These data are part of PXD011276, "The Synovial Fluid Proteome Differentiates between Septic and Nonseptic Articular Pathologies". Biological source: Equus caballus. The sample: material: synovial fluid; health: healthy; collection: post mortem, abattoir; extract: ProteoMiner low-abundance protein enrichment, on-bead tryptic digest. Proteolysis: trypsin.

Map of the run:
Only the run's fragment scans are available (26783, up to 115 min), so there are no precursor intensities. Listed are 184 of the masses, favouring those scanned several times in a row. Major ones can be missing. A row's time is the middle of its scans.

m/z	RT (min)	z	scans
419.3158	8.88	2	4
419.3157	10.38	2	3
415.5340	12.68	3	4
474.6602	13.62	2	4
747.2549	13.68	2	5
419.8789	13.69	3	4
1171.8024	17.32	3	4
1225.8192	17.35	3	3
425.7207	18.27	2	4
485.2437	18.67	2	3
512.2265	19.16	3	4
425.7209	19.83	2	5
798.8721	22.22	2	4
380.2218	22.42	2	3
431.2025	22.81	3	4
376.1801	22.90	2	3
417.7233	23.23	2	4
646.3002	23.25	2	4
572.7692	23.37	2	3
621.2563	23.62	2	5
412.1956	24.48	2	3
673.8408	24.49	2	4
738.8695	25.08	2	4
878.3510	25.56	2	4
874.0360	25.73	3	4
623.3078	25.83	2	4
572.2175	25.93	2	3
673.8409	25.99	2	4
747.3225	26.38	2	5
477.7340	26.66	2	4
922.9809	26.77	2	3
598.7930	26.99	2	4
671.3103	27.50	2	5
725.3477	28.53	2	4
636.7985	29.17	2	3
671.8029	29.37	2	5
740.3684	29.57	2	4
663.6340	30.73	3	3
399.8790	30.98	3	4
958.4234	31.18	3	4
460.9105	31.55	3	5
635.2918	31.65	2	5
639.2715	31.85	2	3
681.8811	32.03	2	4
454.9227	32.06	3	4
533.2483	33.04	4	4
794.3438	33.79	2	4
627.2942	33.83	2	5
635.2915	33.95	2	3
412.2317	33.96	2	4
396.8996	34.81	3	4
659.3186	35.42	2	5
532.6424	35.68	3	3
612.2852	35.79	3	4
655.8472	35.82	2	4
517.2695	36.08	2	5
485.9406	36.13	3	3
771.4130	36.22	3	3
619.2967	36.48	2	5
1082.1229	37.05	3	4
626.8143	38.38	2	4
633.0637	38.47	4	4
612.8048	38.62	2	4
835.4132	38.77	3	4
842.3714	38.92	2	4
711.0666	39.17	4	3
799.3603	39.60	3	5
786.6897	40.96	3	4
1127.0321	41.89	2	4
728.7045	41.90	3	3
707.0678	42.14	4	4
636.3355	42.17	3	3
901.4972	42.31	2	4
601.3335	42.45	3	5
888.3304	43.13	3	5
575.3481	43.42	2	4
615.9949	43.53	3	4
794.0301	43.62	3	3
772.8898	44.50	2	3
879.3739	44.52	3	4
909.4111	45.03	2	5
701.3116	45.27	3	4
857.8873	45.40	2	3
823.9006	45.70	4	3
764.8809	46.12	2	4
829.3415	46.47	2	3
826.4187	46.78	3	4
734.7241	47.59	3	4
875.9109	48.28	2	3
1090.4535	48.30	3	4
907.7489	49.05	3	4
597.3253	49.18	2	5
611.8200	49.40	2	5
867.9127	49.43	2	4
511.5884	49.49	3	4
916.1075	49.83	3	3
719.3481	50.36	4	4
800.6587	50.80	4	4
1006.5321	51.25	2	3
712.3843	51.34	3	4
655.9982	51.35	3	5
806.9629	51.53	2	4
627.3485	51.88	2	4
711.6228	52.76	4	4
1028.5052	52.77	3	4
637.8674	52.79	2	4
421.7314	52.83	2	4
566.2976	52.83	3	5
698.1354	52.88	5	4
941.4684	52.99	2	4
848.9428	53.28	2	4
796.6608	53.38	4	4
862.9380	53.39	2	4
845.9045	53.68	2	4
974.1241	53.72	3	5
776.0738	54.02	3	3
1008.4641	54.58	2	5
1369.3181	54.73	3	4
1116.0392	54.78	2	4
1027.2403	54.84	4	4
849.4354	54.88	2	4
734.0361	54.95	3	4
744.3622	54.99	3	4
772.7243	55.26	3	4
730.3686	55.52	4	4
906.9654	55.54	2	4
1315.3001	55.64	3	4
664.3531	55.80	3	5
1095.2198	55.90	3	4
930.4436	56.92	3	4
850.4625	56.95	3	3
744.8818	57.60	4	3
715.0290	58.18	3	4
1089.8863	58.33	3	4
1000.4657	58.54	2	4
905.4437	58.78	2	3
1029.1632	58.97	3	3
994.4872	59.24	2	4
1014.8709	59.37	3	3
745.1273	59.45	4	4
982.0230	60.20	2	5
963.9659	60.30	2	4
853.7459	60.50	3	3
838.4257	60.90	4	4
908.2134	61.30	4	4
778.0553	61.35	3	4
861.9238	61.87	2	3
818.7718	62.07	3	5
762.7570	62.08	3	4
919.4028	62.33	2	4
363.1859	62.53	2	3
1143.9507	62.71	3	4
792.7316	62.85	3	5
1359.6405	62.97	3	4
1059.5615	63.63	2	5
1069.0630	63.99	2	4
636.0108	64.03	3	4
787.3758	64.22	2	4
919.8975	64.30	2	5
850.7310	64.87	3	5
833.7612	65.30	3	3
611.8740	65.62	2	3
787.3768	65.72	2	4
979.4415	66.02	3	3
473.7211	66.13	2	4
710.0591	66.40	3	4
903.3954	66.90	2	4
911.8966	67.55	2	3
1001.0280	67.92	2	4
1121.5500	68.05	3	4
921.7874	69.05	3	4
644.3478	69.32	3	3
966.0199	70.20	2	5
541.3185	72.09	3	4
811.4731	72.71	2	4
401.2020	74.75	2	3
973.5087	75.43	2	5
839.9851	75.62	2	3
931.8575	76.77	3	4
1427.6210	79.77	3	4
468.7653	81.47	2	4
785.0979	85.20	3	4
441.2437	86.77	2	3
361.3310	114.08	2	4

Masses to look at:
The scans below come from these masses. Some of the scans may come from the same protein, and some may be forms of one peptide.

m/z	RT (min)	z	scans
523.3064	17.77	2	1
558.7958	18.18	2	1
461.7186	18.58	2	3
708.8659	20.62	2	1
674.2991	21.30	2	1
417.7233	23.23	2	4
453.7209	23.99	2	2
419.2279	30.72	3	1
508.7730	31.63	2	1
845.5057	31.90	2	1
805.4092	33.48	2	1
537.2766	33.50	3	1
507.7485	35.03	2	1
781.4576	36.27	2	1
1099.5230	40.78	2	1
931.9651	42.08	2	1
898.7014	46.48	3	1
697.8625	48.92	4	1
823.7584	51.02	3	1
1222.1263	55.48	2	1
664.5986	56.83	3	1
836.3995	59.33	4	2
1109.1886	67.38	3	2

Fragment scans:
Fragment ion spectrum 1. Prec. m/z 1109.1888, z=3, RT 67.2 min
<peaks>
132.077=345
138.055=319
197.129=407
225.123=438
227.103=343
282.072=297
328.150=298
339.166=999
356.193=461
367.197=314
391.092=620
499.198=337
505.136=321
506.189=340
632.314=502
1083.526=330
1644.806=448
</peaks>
Fragment assignments: [(367.197, "y3"), (632.314, "y5"), (1083.526, "y9"), (1644.806, "y14"), (225.123, "b2"), (339.166, "b3"), (499.198, "b4"), (197.129, "a2"), (227.103, "internal PE"), (328.150, "internal PET"), (391.092, "internal C(cam)DD"), (505.136, "internal NC(cam)DD")]
Peptide candidates:
- (pyro)-QLNC(cam)DDPETEQAALLAVDYINSHIHQGYK [0.90]
Protein: Alpha-2-HS-glycoprotein (AHSG, A0A5F5Q0V8)

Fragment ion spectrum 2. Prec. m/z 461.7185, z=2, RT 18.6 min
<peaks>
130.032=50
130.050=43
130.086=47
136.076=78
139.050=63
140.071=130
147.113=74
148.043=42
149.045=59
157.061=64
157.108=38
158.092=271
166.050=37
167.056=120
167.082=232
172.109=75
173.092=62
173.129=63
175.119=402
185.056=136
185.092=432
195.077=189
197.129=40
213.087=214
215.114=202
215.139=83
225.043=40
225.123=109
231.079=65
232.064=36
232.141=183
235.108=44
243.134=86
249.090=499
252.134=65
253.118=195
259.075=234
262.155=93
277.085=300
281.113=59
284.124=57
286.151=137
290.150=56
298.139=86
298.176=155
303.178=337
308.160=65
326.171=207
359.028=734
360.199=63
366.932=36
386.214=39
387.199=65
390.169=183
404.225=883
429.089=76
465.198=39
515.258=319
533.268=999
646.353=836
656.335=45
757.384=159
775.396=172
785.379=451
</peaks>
Fragment assignments: [(175.119, "y1"), (232.141, "y2"), (303.178, "y3"), (404.225, "y4"), (533.268, "y5"), (646.353, "y6"), (775.396, "y7"), (277.085, "b2"), (390.169, "b3"), (157.108, "y1-H2O"), (158.092, "y1-NH3"), (215.114, "y2-NH3"), (286.151, "y3-NH3"), (386.214, "y4-H2O"), (387.199, "y4-NH3"), (515.258, "y5-H2O"), (757.384, "y7-H2O"), (213.087, "b2-CH4SO"), (259.075, "b2-H2O"), (326.171, "b3-CH4SO"), (249.090, "a2"), (173.092, "internal TA"), (215.139, "internal EL-CO"), (225.123, "internal EL-H2O"), (243.134, "internal EL")]
Peptide candidates:
- M(ox)ELETAGR [0.99]
Protein: Fibrinogen alpha chain (FGA, A0A3Q2HTG2)

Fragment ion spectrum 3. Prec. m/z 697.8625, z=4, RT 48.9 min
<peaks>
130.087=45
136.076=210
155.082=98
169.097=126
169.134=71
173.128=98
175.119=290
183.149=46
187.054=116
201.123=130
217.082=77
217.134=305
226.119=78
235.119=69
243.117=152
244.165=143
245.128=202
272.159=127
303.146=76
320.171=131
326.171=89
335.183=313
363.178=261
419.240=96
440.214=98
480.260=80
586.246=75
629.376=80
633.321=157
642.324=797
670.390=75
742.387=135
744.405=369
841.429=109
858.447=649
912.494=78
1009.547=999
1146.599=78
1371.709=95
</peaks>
Fragment assignments: [(175.119, "y1"), (742.387, "y6"), (912.494, "y8"), (1009.547, "y9"), (1146.599, "y10"), (1371.709, "y13"), (320.171, "b2"), (419.240, "b3"), (629.376, "b5"), (744.405, "b6"), (858.447, "b7"), (303.146, "b2-NH3"), (155.082, "internal PG"), (169.097, "internal PA"), (217.082, "internal SE"), (217.134, "internal PF-CO"), (226.119, "internal PGA"), (235.119, "internal HP"), (245.128, "internal PF"), (326.171, "internal PLD"), (363.178, "internal PGAH"), (440.214, "internal PLDN"), (136.076, "immonium Y")]
Peptide candidates:
- YRVPLDNPFVSEPGAHPAVYAYGIR [0.90]
Protein: HHIP like 2 (HHIPL2, F6TAH8)

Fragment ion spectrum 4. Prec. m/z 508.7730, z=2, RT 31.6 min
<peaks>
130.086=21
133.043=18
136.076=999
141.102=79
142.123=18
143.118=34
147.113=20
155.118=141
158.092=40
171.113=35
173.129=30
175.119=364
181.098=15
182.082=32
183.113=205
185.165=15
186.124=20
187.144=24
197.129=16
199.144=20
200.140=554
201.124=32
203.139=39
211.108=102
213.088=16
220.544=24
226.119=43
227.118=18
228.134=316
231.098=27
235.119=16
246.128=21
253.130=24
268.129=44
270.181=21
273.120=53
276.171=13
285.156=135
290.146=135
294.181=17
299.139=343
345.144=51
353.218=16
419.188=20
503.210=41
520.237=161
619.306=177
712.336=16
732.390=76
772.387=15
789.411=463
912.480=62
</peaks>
Fragment assignments: [(175.119, "y1"), (290.146, "y2"), (419.188, "y3"), (520.237, "y4"), (619.306, "y5"), (732.390, "y6"), (789.411, "y7"), (228.134, "b2"), (285.156, "b3"), (158.092, "y1-NH3"), (273.120, "y2-NH3"), (503.210, "y4-NH3"), (772.387, "y7-NH3"), (211.108, "b2-NH3"), (268.129, "b3-NH3"), (200.140, "a2"), (143.118, "internal LG-CO"), (171.113, "internal LG"), (173.129, "internal VT-CO"), (183.113, "internal VT-H2O"), (201.124, "internal VT"), (213.088, "internal TE-H2O"), (231.098, "internal TE"), (270.181, "internal GLV")]
Peptide candidates:
- NLGLVTEDR [0.99]
Protein: HHIP like 2 (HHIPL2, F6TAH8)

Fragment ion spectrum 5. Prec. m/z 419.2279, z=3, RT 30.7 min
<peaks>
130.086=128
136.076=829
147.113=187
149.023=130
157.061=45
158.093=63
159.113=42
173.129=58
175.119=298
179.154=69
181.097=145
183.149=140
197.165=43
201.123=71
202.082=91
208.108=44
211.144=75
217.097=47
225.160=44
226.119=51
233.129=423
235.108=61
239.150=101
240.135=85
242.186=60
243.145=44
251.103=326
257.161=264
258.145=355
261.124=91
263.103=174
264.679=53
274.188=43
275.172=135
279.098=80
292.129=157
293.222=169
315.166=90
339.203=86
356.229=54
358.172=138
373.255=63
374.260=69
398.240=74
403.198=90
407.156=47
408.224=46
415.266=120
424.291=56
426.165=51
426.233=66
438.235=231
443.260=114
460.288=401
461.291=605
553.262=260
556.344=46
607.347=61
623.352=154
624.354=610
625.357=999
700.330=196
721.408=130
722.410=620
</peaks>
Fragment assignments: [(147.113, "y1"), (275.172, "y2"), (438.235, "y3"), (553.262, "y4"), (700.330, "y5"), (242.186, "b2"), (356.229, "b3"), (443.260, "b4"), (556.344, "b5"), (130.086, "y1-NH3"), (257.161, "y2-H2O"), (258.145, "y2-NH3"), (225.160, "b2-NH3"), (339.203, "b3-NH3"), (426.233, "b4-NH3"), (415.266, "a4"), (315.166, "internal NSL"), (407.156, "internal DYQ"), (426.165, "internal FDY"), (136.076, "immonium Y")]
Peptide candidates:
- LKNSLFDYQK [0.99]
Protein: Fibrinogen alpha chain (FGA, A0A3Q2HTG2)

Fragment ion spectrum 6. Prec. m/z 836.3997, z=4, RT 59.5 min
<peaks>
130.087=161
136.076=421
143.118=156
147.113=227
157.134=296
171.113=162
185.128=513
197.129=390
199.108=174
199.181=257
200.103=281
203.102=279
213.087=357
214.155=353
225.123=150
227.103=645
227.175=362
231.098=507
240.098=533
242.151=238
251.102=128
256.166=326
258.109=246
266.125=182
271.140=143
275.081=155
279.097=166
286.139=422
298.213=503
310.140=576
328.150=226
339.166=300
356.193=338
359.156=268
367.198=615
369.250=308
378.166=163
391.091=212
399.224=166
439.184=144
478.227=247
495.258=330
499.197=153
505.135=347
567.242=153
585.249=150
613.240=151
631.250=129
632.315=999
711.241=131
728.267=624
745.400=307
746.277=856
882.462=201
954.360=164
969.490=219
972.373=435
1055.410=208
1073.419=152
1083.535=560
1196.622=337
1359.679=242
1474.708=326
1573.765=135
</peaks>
Against scan 1, the neutral mass is about 17.03 Da heavier. Shared peaks include that scan's y3, y5 and y9. Moved by the same mass: scan 1's b2 to 242.151, b3 to 356.193.
Fragment assignments: [(147.113, "y1"), (367.198, "y3"), (495.258, "y4"), (632.315, "y5"), (745.400, "y6"), (882.462, "y7"), (969.490, "y8"), (1083.535, "y9"), (1196.622, "y10"), (1359.679, "y11"), (1474.708, "y12"), (1573.765, "y13"), (242.151, "b2"), (356.193, "b3"), (631.250, "b5"), (746.277, "b6"), (972.373, "b8"), (1073.419, "b9"), (130.087, "y1-NH3"), (478.227, "y4-NH3"), (225.123, "b2-NH3"), (339.166, "b3-NH3"), (499.197, "b4-NH3"), (613.240, "b5-H2O"), (728.267, "b6-H2O"), (954.360, "b8-H2O"), (1055.410, "b9-H2O"), (214.155, "a2"), (143.118, "internal AV-CO"), (157.134, "internal AL-CO"), (171.113, "internal AV"), (185.128, "internal AL"), (199.108, "internal PE-CO"), (199.181, "internal LL-CO"), (200.103, "internal QA"), (203.102, "internal ET-CO"), (213.087, "internal DP"), (227.103, "internal PE"), (227.175, "internal LL"), (231.098, "internal ET"), (240.098, "internal EQ-H2O"), (251.102, "internal DY-CO"), (256.166, "internal AAL"), (258.109, "internal EQ"), (266.125, "internal HQ"), (271.140, "internal QAA"), (275.081, "internal NC(cam)"), (279.097, "internal DY"), (286.139, "internal AVD"), (298.213, "internal ALL"), (310.140, "internal PET-H2O"), (328.150, "internal PET"), (359.156, "internal TEQ"), (369.250, "internal AALL"), (378.166, "internal VDY"), (391.091, "internal C(cam)DD"), (399.224, "internal LAVD"), (505.135, "internal NC(cam)DD"), (585.249, "internal PETEQ"), (136.076, "immonium Y")]
Peptide candidates:
- QLNC(cam)DDPETEQAALLAVDYINSHIHQGYK [0.99]
Protein: Alpha-2-HS-glycoprotein (AHSG, A0A5F5Q0V8)

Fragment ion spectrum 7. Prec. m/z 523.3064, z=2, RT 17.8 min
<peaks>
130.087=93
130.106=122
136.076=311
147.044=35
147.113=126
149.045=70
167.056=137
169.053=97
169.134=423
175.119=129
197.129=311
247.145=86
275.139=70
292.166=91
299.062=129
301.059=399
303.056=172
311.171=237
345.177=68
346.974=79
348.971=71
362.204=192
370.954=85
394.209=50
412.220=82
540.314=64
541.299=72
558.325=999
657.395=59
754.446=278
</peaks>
Fragment assignments: [(147.113, "y1"), (362.204, "y3"), (558.325, "y5"), (657.395, "y6"), (754.446, "y7"), (292.166, "b2"), (130.087, "y1-NH3"), (345.177, "y3-NH3"), (540.314, "y5-H2O"), (541.299, "y5-NH3"), (275.139, "b2-NH3"), (169.134, "internal PV-CO"), (197.129, "internal PV"), (311.171, "internal PVN"), (412.220, "internal PVNT"), (136.076, "immonium Y")]
Peptide candidates:
- YKPVPVNTK [0.99]
Protein: HHIP like 2 (HHIPL2, F6TAH8)

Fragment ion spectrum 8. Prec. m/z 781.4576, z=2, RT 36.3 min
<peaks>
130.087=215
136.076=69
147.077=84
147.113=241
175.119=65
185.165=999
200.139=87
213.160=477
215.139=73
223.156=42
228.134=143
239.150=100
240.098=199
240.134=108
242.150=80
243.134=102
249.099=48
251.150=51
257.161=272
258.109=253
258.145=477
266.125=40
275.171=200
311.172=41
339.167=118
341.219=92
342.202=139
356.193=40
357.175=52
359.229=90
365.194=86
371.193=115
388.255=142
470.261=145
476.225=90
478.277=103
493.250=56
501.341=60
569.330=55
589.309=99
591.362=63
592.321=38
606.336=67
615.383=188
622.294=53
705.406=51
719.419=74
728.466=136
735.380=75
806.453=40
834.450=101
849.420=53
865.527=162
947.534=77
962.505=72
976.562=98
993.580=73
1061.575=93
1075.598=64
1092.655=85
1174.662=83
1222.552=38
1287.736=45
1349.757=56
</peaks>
Fragment assignments: [(147.113, "y1"), (275.171, "y2"), (388.255, "y3"), (501.341, "y4"), (615.383, "y5"), (728.466, "y6"), (865.527, "y7"), (993.580, "y8"), (1092.655, "y9"), (1349.757, "y11"), (213.160, "b2"), (342.202, "b3"), (470.261, "b4"), (569.330, "b5"), (834.450, "b7"), (947.534, "b8"), (1061.575, "b9"), (1174.662, "b10"), (1287.736, "b11"), (130.087, "y1-NH3"), (257.161, "y2-H2O"), (258.145, "y2-NH3"), (976.562, "y8-NH3"), (185.165, "a2"), (806.453, "a7"), (200.139, "internal QV-CO"), (215.139, "internal IE-CO"), (223.156, "internal HI-CO"), (228.134, "internal QV"), (240.098, "internal EQ-H2O"), (242.150, "internal LQ"), (243.134, "internal IE"), (251.150, "internal HI"), (258.109, "internal EQ"), (266.125, "internal QH"), (339.167, "internal EQV-H2O"), (341.219, "internal INL"), (356.193, "internal QVQ"), (357.175, "internal EQV"), (365.194, "internal VQH"), (371.193, "internal IEQ"), (478.277, "internal VQHI"), (493.250, "internal QVQH")]
Peptide candidates:
- VIEQVQHINLLQK [0.99]
Protein: Fibrinogen alpha chain (FGA, A0A3Q2HTG2)

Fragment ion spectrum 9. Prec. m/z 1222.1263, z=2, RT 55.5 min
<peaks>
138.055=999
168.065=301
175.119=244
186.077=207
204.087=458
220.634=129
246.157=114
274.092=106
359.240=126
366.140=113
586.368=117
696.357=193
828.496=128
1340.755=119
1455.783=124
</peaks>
Fragment assignments: [(175.119, "y1"), (246.157, "y2"), (359.240, "y3"), (586.368, "y5"), (828.496, "y7"), (1340.755, "y11"), (1455.783, "y12"), (696.357, "b6")]
Peptide candidates:
- (pyro)-QIDLKDYEDQQKQLEQVIAR [0.90]
Protein: Fibrinogen alpha chain (FGA, A0A3Q2HTG2)

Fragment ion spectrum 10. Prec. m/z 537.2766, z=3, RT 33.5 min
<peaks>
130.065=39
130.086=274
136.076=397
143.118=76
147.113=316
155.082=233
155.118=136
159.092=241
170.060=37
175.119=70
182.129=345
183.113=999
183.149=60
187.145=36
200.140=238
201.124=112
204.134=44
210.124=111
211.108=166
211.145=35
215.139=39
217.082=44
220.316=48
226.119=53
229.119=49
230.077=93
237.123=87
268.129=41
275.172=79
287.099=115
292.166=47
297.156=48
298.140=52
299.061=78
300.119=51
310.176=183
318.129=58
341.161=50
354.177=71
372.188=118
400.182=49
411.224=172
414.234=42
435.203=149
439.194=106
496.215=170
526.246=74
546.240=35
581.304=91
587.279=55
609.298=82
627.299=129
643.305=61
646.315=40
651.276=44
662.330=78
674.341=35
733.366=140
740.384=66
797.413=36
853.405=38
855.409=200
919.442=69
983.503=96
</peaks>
Fragment assignments: [(147.113, "y1"), (310.176, "y2"), (411.224, "y3"), (526.246, "y4"), (740.384, "y6"), (855.409, "y7"), (130.086, "y1-NH3"), (292.166, "y2-H2O"), (210.124, "b2-H2O"), (211.108, "b2-NH3"), (268.129, "b3-NH3"), (439.194, "b5-H2O"), (496.215, "b6-H2O"), (609.298, "b7-H2O"), (853.405, "b9-NH3"), (200.140, "a2"), (230.077, "internal GGD"), (287.099, "internal GGDG"), (300.119, "internal TDT-H2O"), (318.129, "internal TDT"), (414.234, "internal DGIK"), (136.076, "immonium Y")]
Peptide candidates:
- QVGGDGIKDITDTYK [0.99]
Protein: Coagulation factor XIII A chain (F13A1, F6UZI2)

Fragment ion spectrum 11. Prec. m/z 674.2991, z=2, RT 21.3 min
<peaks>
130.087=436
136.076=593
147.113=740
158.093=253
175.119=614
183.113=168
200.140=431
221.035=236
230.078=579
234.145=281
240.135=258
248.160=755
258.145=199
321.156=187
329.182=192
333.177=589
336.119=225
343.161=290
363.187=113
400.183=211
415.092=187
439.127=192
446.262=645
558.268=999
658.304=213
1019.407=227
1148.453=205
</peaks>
Fragment assignments: [(147.113, "y1"), (248.160, "y2"), (363.187, "y3"), (1019.407, "y8"), (1148.453, "y9"), (200.140, "b2"), (329.182, "b3"), (130.087, "y1-NH3"), (183.113, "b2-NH3"), (439.127, "internal C(cam)YD"), (136.076, "immonium Y")]
Peptide candidates:
- AKEGFEC(cam)YDTK [0.99]
Protein: HHIP like 2 (HHIPL2, F6TAH8)

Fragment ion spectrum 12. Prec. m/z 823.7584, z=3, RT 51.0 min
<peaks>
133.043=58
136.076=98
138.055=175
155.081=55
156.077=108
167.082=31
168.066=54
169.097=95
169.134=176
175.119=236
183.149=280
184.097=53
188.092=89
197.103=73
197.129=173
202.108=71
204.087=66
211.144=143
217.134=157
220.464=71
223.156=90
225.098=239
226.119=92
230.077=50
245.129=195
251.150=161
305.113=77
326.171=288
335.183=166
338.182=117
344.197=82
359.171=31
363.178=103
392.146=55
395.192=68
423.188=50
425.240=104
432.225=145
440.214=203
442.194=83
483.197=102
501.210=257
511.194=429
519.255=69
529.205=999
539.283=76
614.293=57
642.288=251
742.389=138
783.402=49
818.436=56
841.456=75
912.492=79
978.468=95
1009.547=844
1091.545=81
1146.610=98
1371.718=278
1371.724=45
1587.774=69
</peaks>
Against scan 3, this peptide measures about 319.17 Da lighter. Recurring here: that scan's y1, y6, y8, y9, y10 and y13. Shifted by that mass: scan 3's b6 to 425.240 (b4 here), b7 to 539.283 (b5 here).
Fragment assignments: [(175.119, "y1"), (742.389, "y6"), (841.456, "y7"), (912.492, "y8"), (1009.547, "y9"), (1146.610, "y10"), (1371.718, "y13"), (197.129, "b2"), (425.240, "b4"), (539.283, "b5"), (783.402, "b7"), (169.134, "a2"), (226.119, "internal PGA"), (326.171, "internal PLD"), (344.197, "internal PFV"), (359.171, "internal NPF"), (363.178, "internal PGAH"), (440.214, "internal PLDN"), (136.076, "immonium Y")]
Peptide candidates:
- VPLDNPFVSEPGAHPAVYAYGIR [0.99]
Protein: HHIP like 2 (HHIPL2, F6TAH8)

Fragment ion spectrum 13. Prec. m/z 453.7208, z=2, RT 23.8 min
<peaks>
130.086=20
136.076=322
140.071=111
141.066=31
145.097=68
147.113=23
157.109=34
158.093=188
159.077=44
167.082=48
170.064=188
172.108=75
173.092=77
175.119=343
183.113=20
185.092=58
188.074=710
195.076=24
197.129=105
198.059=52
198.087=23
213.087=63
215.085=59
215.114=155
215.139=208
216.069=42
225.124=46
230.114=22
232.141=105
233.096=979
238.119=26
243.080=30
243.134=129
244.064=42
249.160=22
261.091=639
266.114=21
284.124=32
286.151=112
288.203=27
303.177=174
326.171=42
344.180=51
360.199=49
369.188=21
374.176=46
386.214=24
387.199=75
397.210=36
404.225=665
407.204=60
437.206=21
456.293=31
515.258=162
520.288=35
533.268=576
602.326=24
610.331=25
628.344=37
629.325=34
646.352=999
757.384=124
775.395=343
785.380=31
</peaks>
Compared with scan 2, this peptide measures about 16.00 Da lighter. Recurring here: that scan's y1, y2, y3, y4, y5, y6 and y7. Moved by the same mass: scan 2's b2 to 261.091, b3 to 374.176.
Fragment assignments: [(175.119, "y1"), (232.141, "y2"), (303.177, "y3"), (404.225, "y4"), (533.268, "y5"), (646.352, "y6"), (775.395, "y7"), (261.091, "b2"), (374.176, "b3"), (157.109, "y1-H2O"), (158.093, "y1-NH3"), (215.114, "y2-NH3"), (286.151, "y3-NH3"), (386.214, "y4-H2O"), (387.199, "y4-NH3"), (515.258, "y5-H2O"), (628.344, "y6-H2O"), (629.325, "y6-NH3"), (757.384, "y7-H2O"), (243.080, "b2-H2O"), (233.096, "a2"), (145.097, "internal TA-CO"), (173.092, "internal TA"), (215.139, "internal EL-CO"), (225.124, "internal EL-H2O"), (230.114, "internal TAG"), (243.134, "internal EL"), (326.171, "internal LET-H2O"), (344.180, "internal LET")]
Peptide candidates:
- MELETAGR [0.99]
Protein: Fibrinogen alpha chain (FGA, A0A3Q2HTG2)

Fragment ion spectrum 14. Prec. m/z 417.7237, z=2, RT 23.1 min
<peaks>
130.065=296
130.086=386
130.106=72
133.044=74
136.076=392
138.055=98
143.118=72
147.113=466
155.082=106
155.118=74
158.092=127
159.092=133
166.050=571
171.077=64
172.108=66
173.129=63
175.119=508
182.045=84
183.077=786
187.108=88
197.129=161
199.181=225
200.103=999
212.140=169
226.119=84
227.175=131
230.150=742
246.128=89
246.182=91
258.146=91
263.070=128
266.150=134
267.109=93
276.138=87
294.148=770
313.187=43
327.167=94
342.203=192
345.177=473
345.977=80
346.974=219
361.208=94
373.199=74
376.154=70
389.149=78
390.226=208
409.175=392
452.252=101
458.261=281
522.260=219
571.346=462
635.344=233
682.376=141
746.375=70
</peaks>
Fragment assignments: [(147.113, "y1"), (294.148, "y2"), (409.175, "y3"), (522.260, "y4"), (635.344, "y5"), (200.103, "b2"), (313.187, "b3"), (130.086, "y1-NH3"), (230.150, "y2-CH4SO"), (276.138, "y2-H2O"), (345.177, "y3-CH4SO"), (458.261, "y4-CH4SO"), (571.346, "y5-CH4SO"), (746.375, "y6-NH3"), (373.199, "y6-H2O^2+"), (183.077, "b2-NH3"), (172.108, "a2"), (342.203, "internal LID"), (376.154, "internal IDM(ox)")]
Peptide candidates:
- AQLIDM(ox)K [0.99]
Protein: Fibrinogen alpha chain (FGA, A0A3Q2HTG2)

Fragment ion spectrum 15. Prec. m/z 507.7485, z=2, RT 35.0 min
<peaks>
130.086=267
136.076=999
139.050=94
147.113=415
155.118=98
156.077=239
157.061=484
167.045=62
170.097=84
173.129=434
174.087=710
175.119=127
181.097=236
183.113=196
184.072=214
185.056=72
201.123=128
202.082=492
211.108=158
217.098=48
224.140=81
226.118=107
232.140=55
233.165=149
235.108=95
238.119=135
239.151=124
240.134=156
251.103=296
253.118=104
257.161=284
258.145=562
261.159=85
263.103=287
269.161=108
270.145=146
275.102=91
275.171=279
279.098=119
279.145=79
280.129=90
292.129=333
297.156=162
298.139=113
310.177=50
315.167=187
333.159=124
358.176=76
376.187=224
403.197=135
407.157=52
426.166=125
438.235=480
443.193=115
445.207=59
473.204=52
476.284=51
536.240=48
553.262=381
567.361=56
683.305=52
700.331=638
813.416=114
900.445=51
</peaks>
Against scan 5, this peptide measures about 241.18 Da lighter. Shared peaks include scan 5's y1, y2, y3, y4 and y5. Moved by the same mass: that scan's b4 to 202.082 (b2 here), b5 to 315.167 (b3 here).
Fragment assignments: [(147.113, "y1"), (275.171, "y2"), (438.235, "y3"), (553.262, "y4"), (700.331, "y5"), (813.416, "y6"), (900.445, "y7"), (202.082, "b2"), (315.167, "b3"), (130.086, "y1-NH3"), (257.161, "y2-H2O"), (258.145, "y2-NH3"), (536.240, "y4-NH3"), (683.305, "y5-NH3"), (184.072, "b2-H2O"), (185.056, "b2-NH3"), (297.156, "b3-H2O"), (298.139, "b3-NH3"), (445.207, "b4-NH3"), (174.087, "a2"), (173.129, "internal SL-CO"), (183.113, "internal SL-H2O"), (201.123, "internal SL"), (233.165, "internal LF-CO"), (235.108, "internal FD-CO"), (251.103, "internal DY-CO"), (261.159, "internal LF"), (263.103, "internal FD"), (279.098, "internal DY"), (292.129, "internal YQ"), (376.187, "internal LFD"), (407.157, "internal DYQ"), (426.166, "internal FDY"), (136.076, "immonium Y")]
Peptide candidates:
- NSLFDYQK [0.99]
Protein: Fibrinogen alpha chain (FGA, A0A3Q2HTG2)

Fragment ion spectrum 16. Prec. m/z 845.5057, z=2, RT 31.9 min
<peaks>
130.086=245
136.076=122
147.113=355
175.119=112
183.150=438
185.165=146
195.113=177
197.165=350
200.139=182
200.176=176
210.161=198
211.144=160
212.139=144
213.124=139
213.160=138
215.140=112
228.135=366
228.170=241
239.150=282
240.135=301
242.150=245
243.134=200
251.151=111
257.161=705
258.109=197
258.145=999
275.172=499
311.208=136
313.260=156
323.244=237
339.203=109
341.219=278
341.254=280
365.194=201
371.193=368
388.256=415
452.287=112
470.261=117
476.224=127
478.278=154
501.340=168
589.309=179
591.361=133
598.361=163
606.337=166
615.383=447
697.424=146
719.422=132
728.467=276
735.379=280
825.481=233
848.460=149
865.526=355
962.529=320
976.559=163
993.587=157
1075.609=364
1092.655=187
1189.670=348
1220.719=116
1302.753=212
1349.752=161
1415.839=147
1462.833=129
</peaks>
Against scan 8, the neutral mass is about 128.10 Da heavier. Recurring here: that scan's y3, y4, y5, y6, y7, y8, y9 and y11. Moved by the same mass: that scan's b2 to 341.254 (b3 here), b4 to 598.361 (b5 here), b5 to 697.424 (b6 here), b9 to 1189.670 (b10 here), b10 to 1302.753 (b11 here).
Fragment assignments: [(147.113, "y1"), (275.172, "y2"), (388.256, "y3"), (501.340, "y4"), (615.383, "y5"), (728.467, "y6"), (865.526, "y7"), (993.587, "y8"), (1092.655, "y9"), (1220.719, "y10"), (1349.752, "y11"), (1462.833, "y12"), (228.170, "b2"), (341.254, "b3"), (598.361, "b5"), (697.424, "b6"), (825.481, "b7"), (1189.670, "b10"), (1302.753, "b11"), (1415.839, "b12"), (130.086, "y1-NH3"), (257.161, "y2-H2O"), (258.145, "y2-NH3"), (976.559, "y8-NH3"), (210.161, "b2-H2O"), (211.144, "b2-NH3"), (323.244, "b3-H2O"), (452.287, "b4-H2O"), (200.176, "a2"), (313.260, "a3"), (185.165, "internal VI-CO"), (200.139, "internal QV-CO"), (213.160, "internal VI"), (215.140, "internal IE-CO"), (228.135, "internal QV"), (242.150, "internal LQ"), (243.134, "internal IE"), (251.151, "internal HI"), (258.109, "internal EQ"), (341.219, "internal INL"), (365.194, "internal VQH"), (371.193, "internal IEQ"), (470.261, "internal VIEQ"), (478.278, "internal VQHI")]
Peptide candidates:
- KVIEQVQHINLLQK [0.99]
Protein: Fibrinogen alpha chain (FGA, A0A3Q2HTG2)

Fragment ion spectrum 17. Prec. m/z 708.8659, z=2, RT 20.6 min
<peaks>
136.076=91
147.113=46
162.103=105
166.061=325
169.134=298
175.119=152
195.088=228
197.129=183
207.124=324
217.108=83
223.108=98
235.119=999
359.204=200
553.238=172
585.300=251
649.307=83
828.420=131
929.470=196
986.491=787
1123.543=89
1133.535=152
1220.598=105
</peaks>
Fragment assignments: [(175.119, "y1"), (359.204, "y3"), (585.300, "y5"), (828.420, "y8"), (986.491, "y10"), (1123.543, "y11"), (1220.598, "y12"), (197.129, "b2"), (169.134, "a2"), (195.088, "internal HG"), (207.124, "internal PH-CO"), (235.119, "internal PH")]
Peptide candidates:
- PVPHGTGSVPESPR [0.99]
Protein: Fibrinogen alpha chain (FGA, A0A3Q2HTG2)

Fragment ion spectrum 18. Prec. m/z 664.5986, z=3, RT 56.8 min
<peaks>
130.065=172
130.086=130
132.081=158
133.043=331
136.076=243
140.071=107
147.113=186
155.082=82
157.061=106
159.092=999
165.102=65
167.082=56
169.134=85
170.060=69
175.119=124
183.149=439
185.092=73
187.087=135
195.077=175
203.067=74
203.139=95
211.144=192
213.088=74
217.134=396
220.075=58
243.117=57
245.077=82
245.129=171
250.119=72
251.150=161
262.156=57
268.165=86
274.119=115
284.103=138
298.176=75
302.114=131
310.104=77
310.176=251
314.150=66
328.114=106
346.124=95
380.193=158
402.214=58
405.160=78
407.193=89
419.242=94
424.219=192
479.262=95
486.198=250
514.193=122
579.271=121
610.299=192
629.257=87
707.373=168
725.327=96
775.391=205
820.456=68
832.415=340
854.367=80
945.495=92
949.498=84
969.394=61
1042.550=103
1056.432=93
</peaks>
Fragment assignments: [(147.113, "y1"), (310.176, "y2"), (424.219, "y3"), (610.299, "y4"), (725.327, "y5"), (854.367, "y6"), (969.394, "y7"), (1056.432, "y8"), (346.124, "b3"), (629.257, "b5"), (130.086, "y1-NH3"), (407.193, "y3-NH3"), (213.088, "b2-H2O"), (328.114, "b3-H2O"), (514.193, "b4-H2O"), (405.160, "internal PFC(cam)"), (133.043, "immonium C(cam)"), (136.076, "immonium Y"), (159.092, "immonium W")]
Peptide candidates:
- ETDWPFC(cam)SDEDWNYK [0.99]
Protein: Fibrinogen alpha chain (FGA, A0A3Q2HTG2)
Further peaks fit a co-eluting peptide: IHEVLDLEPLGPVC(cam)PFR (3+, m/z 664.35): y1 175.119, b2 251.150, b3 380.193, y3 419.242, b4 479.262, y4 579.271, b6 707.373, y6 775.391, b7 820.456, y7 832.415, y8 945.495, b8 949.498, y9 1042.550

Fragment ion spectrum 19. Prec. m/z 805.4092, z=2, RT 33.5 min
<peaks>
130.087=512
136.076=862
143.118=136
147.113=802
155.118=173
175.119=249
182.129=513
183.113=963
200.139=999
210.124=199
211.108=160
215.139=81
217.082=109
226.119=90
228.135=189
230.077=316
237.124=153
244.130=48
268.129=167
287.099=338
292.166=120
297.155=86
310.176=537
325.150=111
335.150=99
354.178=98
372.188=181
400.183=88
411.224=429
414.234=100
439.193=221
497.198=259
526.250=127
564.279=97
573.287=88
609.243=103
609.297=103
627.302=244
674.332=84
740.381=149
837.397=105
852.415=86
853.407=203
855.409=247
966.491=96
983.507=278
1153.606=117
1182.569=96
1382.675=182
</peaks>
Same neutral mass as scan 10, at another charge and at about the same time. Shared peaks include that scan's y1, y2, y3, y4, y6 and y7.
Fragment assignments: [(147.113, "y1"), (310.176, "y2"), (411.224, "y3"), (526.250, "y4"), (740.381, "y6"), (855.409, "y7"), (1153.606, "y10"), (1382.675, "y13"), (228.135, "b2"), (627.302, "b7"), (983.507, "b10"), (130.087, "y1-NH3"), (292.166, "y2-H2O"), (837.397, "y7-H2O"), (210.124, "b2-H2O"), (211.108, "b2-NH3"), (268.129, "b3-NH3"), (325.150, "b4-NH3"), (439.193, "b5-H2O"), (497.198, "b6-NH3"), (609.297, "b7-H2O"), (852.415, "b9-H2O"), (853.407, "b9-NH3"), (966.491, "b10-NH3"), (1182.569, "b12-NH3"), (200.139, "a2"), (215.139, "internal IT"), (217.082, "internal TD"), (230.077, "internal GGD"), (244.130, "internal KD"), (287.099, "internal GGDG"), (414.234, "internal DGIK"), (136.076, "immonium Y")]
Peptide candidates:
- QVGGDGIKDITDTYK [0.99]
Protein: Coagulation factor XIII A chain (F13A1, F6UZI2)

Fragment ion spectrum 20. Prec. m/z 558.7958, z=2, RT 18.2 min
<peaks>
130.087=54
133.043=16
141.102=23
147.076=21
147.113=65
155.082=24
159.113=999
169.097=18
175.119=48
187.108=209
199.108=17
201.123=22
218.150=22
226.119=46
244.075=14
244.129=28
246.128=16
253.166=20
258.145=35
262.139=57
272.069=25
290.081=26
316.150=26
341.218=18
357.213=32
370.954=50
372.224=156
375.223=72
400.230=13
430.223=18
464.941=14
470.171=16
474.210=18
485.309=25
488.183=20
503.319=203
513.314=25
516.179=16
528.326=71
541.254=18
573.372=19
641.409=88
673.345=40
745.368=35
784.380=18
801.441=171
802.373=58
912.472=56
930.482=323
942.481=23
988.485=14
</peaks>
Fragment assignments: [(147.113, "y1"), (218.150, "y2"), (372.224, "y4"), (528.326, "y5"), (641.409, "y6"), (801.441, "y7"), (930.482, "y8"), (187.108, "b2"), (316.150, "b3"), (745.368, "b6"), (130.087, "y1-NH3"), (201.123, "y2-NH3"), (258.145, "y3-NH3"), (912.472, "y8-H2O"), (169.097, "b2-H2O"), (159.113, "a2"), (155.082, "internal PG"), (226.119, "internal PGA"), (272.069, "internal EC(cam)-H2O"), (290.081, "internal EC(cam)"), (430.223, "internal C(cam)LR"), (133.043, "immonium C(cam)")]
Peptide candidates:
- SVEC(cam)LRPGAK [0.99]
Protein: Complement factor I (CFI, A0A9L0RE17)

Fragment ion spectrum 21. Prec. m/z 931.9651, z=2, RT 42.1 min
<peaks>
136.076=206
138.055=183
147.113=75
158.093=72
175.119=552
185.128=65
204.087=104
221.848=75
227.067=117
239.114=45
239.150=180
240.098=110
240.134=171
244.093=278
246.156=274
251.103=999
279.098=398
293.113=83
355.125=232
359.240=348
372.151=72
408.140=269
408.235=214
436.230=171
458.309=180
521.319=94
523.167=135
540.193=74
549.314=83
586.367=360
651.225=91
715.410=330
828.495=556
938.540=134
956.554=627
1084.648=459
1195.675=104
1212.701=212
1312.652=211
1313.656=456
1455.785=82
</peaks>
Relative to scan 9, this peptide measures about 580.32 Da lighter. Shared peaks include that scan's y1, y2, y3, y5, y7 and y12.
Fragment assignments: [(175.119, "y1"), (246.156, "y2"), (359.240, "y3"), (458.309, "y4"), (586.367, "y5"), (715.410, "y6"), (828.495, "y7"), (956.554, "y8"), (1084.648, "y9"), (1212.701, "y10"), (1455.785, "y12"), (279.098, "b2"), (408.140, "b3"), (523.167, "b4"), (651.225, "b5"), (158.093, "y1-NH3"), (938.540, "y8-H2O"), (1195.675, "y10-NH3"), (251.103, "a2"), (185.128, "internal IA"), (244.093, "internal DQ"), (293.113, "internal YE"), (372.151, "internal DQQ"), (136.076, "immonium Y")]
Peptide candidates:
- DYEDQQKQLEQVIAR [0.99]
Protein: Fibrinogen alpha chain (FGA, A0A3Q2HTG2)

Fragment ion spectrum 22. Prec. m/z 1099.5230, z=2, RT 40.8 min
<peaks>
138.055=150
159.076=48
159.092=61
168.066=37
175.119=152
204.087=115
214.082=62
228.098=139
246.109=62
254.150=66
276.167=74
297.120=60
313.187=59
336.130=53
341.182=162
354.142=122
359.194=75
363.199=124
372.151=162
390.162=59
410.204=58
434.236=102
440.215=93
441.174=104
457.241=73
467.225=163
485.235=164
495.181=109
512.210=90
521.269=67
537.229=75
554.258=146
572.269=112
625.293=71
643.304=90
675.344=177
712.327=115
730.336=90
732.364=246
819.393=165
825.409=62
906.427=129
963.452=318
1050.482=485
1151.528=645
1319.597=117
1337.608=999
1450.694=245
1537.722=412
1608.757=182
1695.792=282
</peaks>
Fragment assignments: [(175.119, "y1"), (276.167, "y2"), (363.199, "y3"), (434.236, "y4"), (521.269, "y5"), (675.344, "y7"), (732.364, "y8"), (819.393, "y9"), (906.427, "y10"), (963.452, "y11"), (1050.482, "y12"), (1151.528, "y13"), (1337.608, "y14"), (1450.694, "y15"), (1537.722, "y16"), (1608.757, "y17"), (1695.792, "y18"), (390.162, "b5"), (1319.597, "y14-H2O"), (214.082, "b3-H2O"), (372.151, "b5-H2O"), (485.235, "b6-H2O"), (572.269, "b7-H2O"), (643.304, "b8-H2O"), (730.336, "b9-H2O"), (159.076, "internal GT"), (228.098, "internal SGT-H2O"), (246.109, "internal SGT"), (359.194, "internal SGTL"), (159.092, "immonium W")]
Peptide candidates:
- GSSGTLSASIWTSGSSGPGSASTR [0.99]
Protein: Fibrinogen alpha chain (FGA, A0A3Q2HTG2)

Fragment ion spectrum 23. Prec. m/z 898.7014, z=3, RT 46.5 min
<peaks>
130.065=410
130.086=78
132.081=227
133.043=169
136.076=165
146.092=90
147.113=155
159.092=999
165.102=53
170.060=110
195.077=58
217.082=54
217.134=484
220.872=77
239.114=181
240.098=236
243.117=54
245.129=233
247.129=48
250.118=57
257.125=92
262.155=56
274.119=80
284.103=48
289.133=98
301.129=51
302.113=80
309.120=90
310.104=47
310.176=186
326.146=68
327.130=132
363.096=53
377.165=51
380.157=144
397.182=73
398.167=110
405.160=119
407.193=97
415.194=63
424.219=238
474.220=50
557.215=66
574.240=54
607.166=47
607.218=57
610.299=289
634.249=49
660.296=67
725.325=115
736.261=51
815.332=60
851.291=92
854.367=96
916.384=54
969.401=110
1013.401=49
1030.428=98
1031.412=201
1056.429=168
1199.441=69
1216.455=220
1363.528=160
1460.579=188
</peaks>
Against scan 18, this peptide measures about 702.31 Da heavier. Shared peaks include that scan's y1, y2, y3, y4, y5, y6, y7 and y8.
Fragment assignments: [(147.113, "y1"), (310.176, "y2"), (424.219, "y3"), (610.299, "y4"), (725.325, "y5"), (854.367, "y6"), (969.401, "y7"), (1056.429, "y8"), (1216.455, "y9"), (1363.528, "y10"), (1460.579, "y11"), (257.125, "b2"), (415.194, "b4"), (130.086, "y1-NH3"), (407.193, "y3-NH3"), (1199.441, "y9-NH3"), (239.114, "b2-H2O"), (240.098, "b2-NH3"), (326.146, "b3-H2O"), (327.130, "b3-NH3"), (397.182, "b4-H2O"), (398.167, "b4-NH3"), (557.215, "b5-H2O"), (815.332, "b7-NH3"), (916.384, "b8-NH3"), (1030.428, "b9-H2O"), (1031.412, "b9-NH3"), (217.082, "internal TD"), (217.134, "internal PF-CO"), (245.129, "internal PF"), (274.119, "internal DW-CO"), (289.133, "internal C(cam)K"), (301.129, "internal WN"), (302.113, "internal DW"), (363.096, "internal C(cam)SD"), (405.160, "internal PFC(cam)"), (474.220, "internal KETD"), (607.218, "internal PFC(cam)SD"), (736.261, "internal PFC(cam)SDE"), (133.043, "immonium C(cam)"), (136.076, "immonium Y"), (159.092, "immonium W")]
Peptide candidates:
- QQSAC(cam)KETDWPFC(cam)SDEDWNYK [0.99]
Protein: Fibrinogen alpha chain (FGA, A0A3Q2HTG2)

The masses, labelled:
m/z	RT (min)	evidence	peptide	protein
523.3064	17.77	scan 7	YKPVPVNTK	HHIPL2
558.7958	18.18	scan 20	SVEC(cam)LRPGAK	CFI
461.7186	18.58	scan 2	M(ox)ELETAGR	FGA
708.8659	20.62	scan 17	PVPHGTGSVPESPR	FGA
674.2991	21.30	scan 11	AKEGFEC(cam)YDTK	HHIPL2
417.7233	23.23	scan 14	AQLIDM(ox)K	FGA
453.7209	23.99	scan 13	MELETAGR	FGA
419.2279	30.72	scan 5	LKNSLFDYQK	FGA
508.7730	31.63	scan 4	NLGLVTEDR	HHIPL2
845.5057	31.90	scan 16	KVIEQVQHINLLQK	FGA
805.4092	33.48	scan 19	QVGGDGIKDITDTYK	F13A1
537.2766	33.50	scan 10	QVGGDGIKDITDTYK	F13A1
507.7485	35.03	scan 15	NSLFDYQK	FGA
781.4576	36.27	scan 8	VIEQVQHINLLQK	FGA
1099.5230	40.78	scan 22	GSSGTLSASIWTSGSSGPGSASTR	FGA
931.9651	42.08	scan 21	DYEDQQKQLEQVIAR	FGA
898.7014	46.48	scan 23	QQSAC(cam)KETDWPFC(cam)SDEDWNYK	FGA
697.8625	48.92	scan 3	YRVPLDNPFVSEPGAHPAVYAYGIR	HHIPL2
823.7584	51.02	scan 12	VPLDNPFVSEPGAHPAVYAYGIR	HHIPL2
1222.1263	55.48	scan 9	(pyro)-QIDLKDYEDQQKQLEQVIAR	FGA
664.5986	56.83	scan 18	ETDWPFC(cam)SDEDWNYK	FGA
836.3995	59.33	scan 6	QLNC(cam)DDPETEQAALLAVDYINSHIHQGYK	AHSG
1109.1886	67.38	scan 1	(pyro)-QLNC(cam)DDPETEQAALLAVDYINSHIHQGYK	AHSG

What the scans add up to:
- Scans 2, 5, 8, 9, 13, 14, 15, 16, 17, 18, 21, 22 and 23: 12 peptides of Fibrinogen alpha chain (FGA, A0A3Q2HTG2). These scans cover residues 40-60, 85-94, 141-154, 158-164, 188-207, 256-263, 271-284 and 388-411 of its 733 residues.
- Scans 3, 4, 7, 11 and 12: 5 peptides of HHIP like 2 (HHIPL2, F6TAH8). These scans cover residues 196-204, 398-422, 469-479 and 614-622 of its 757 residues.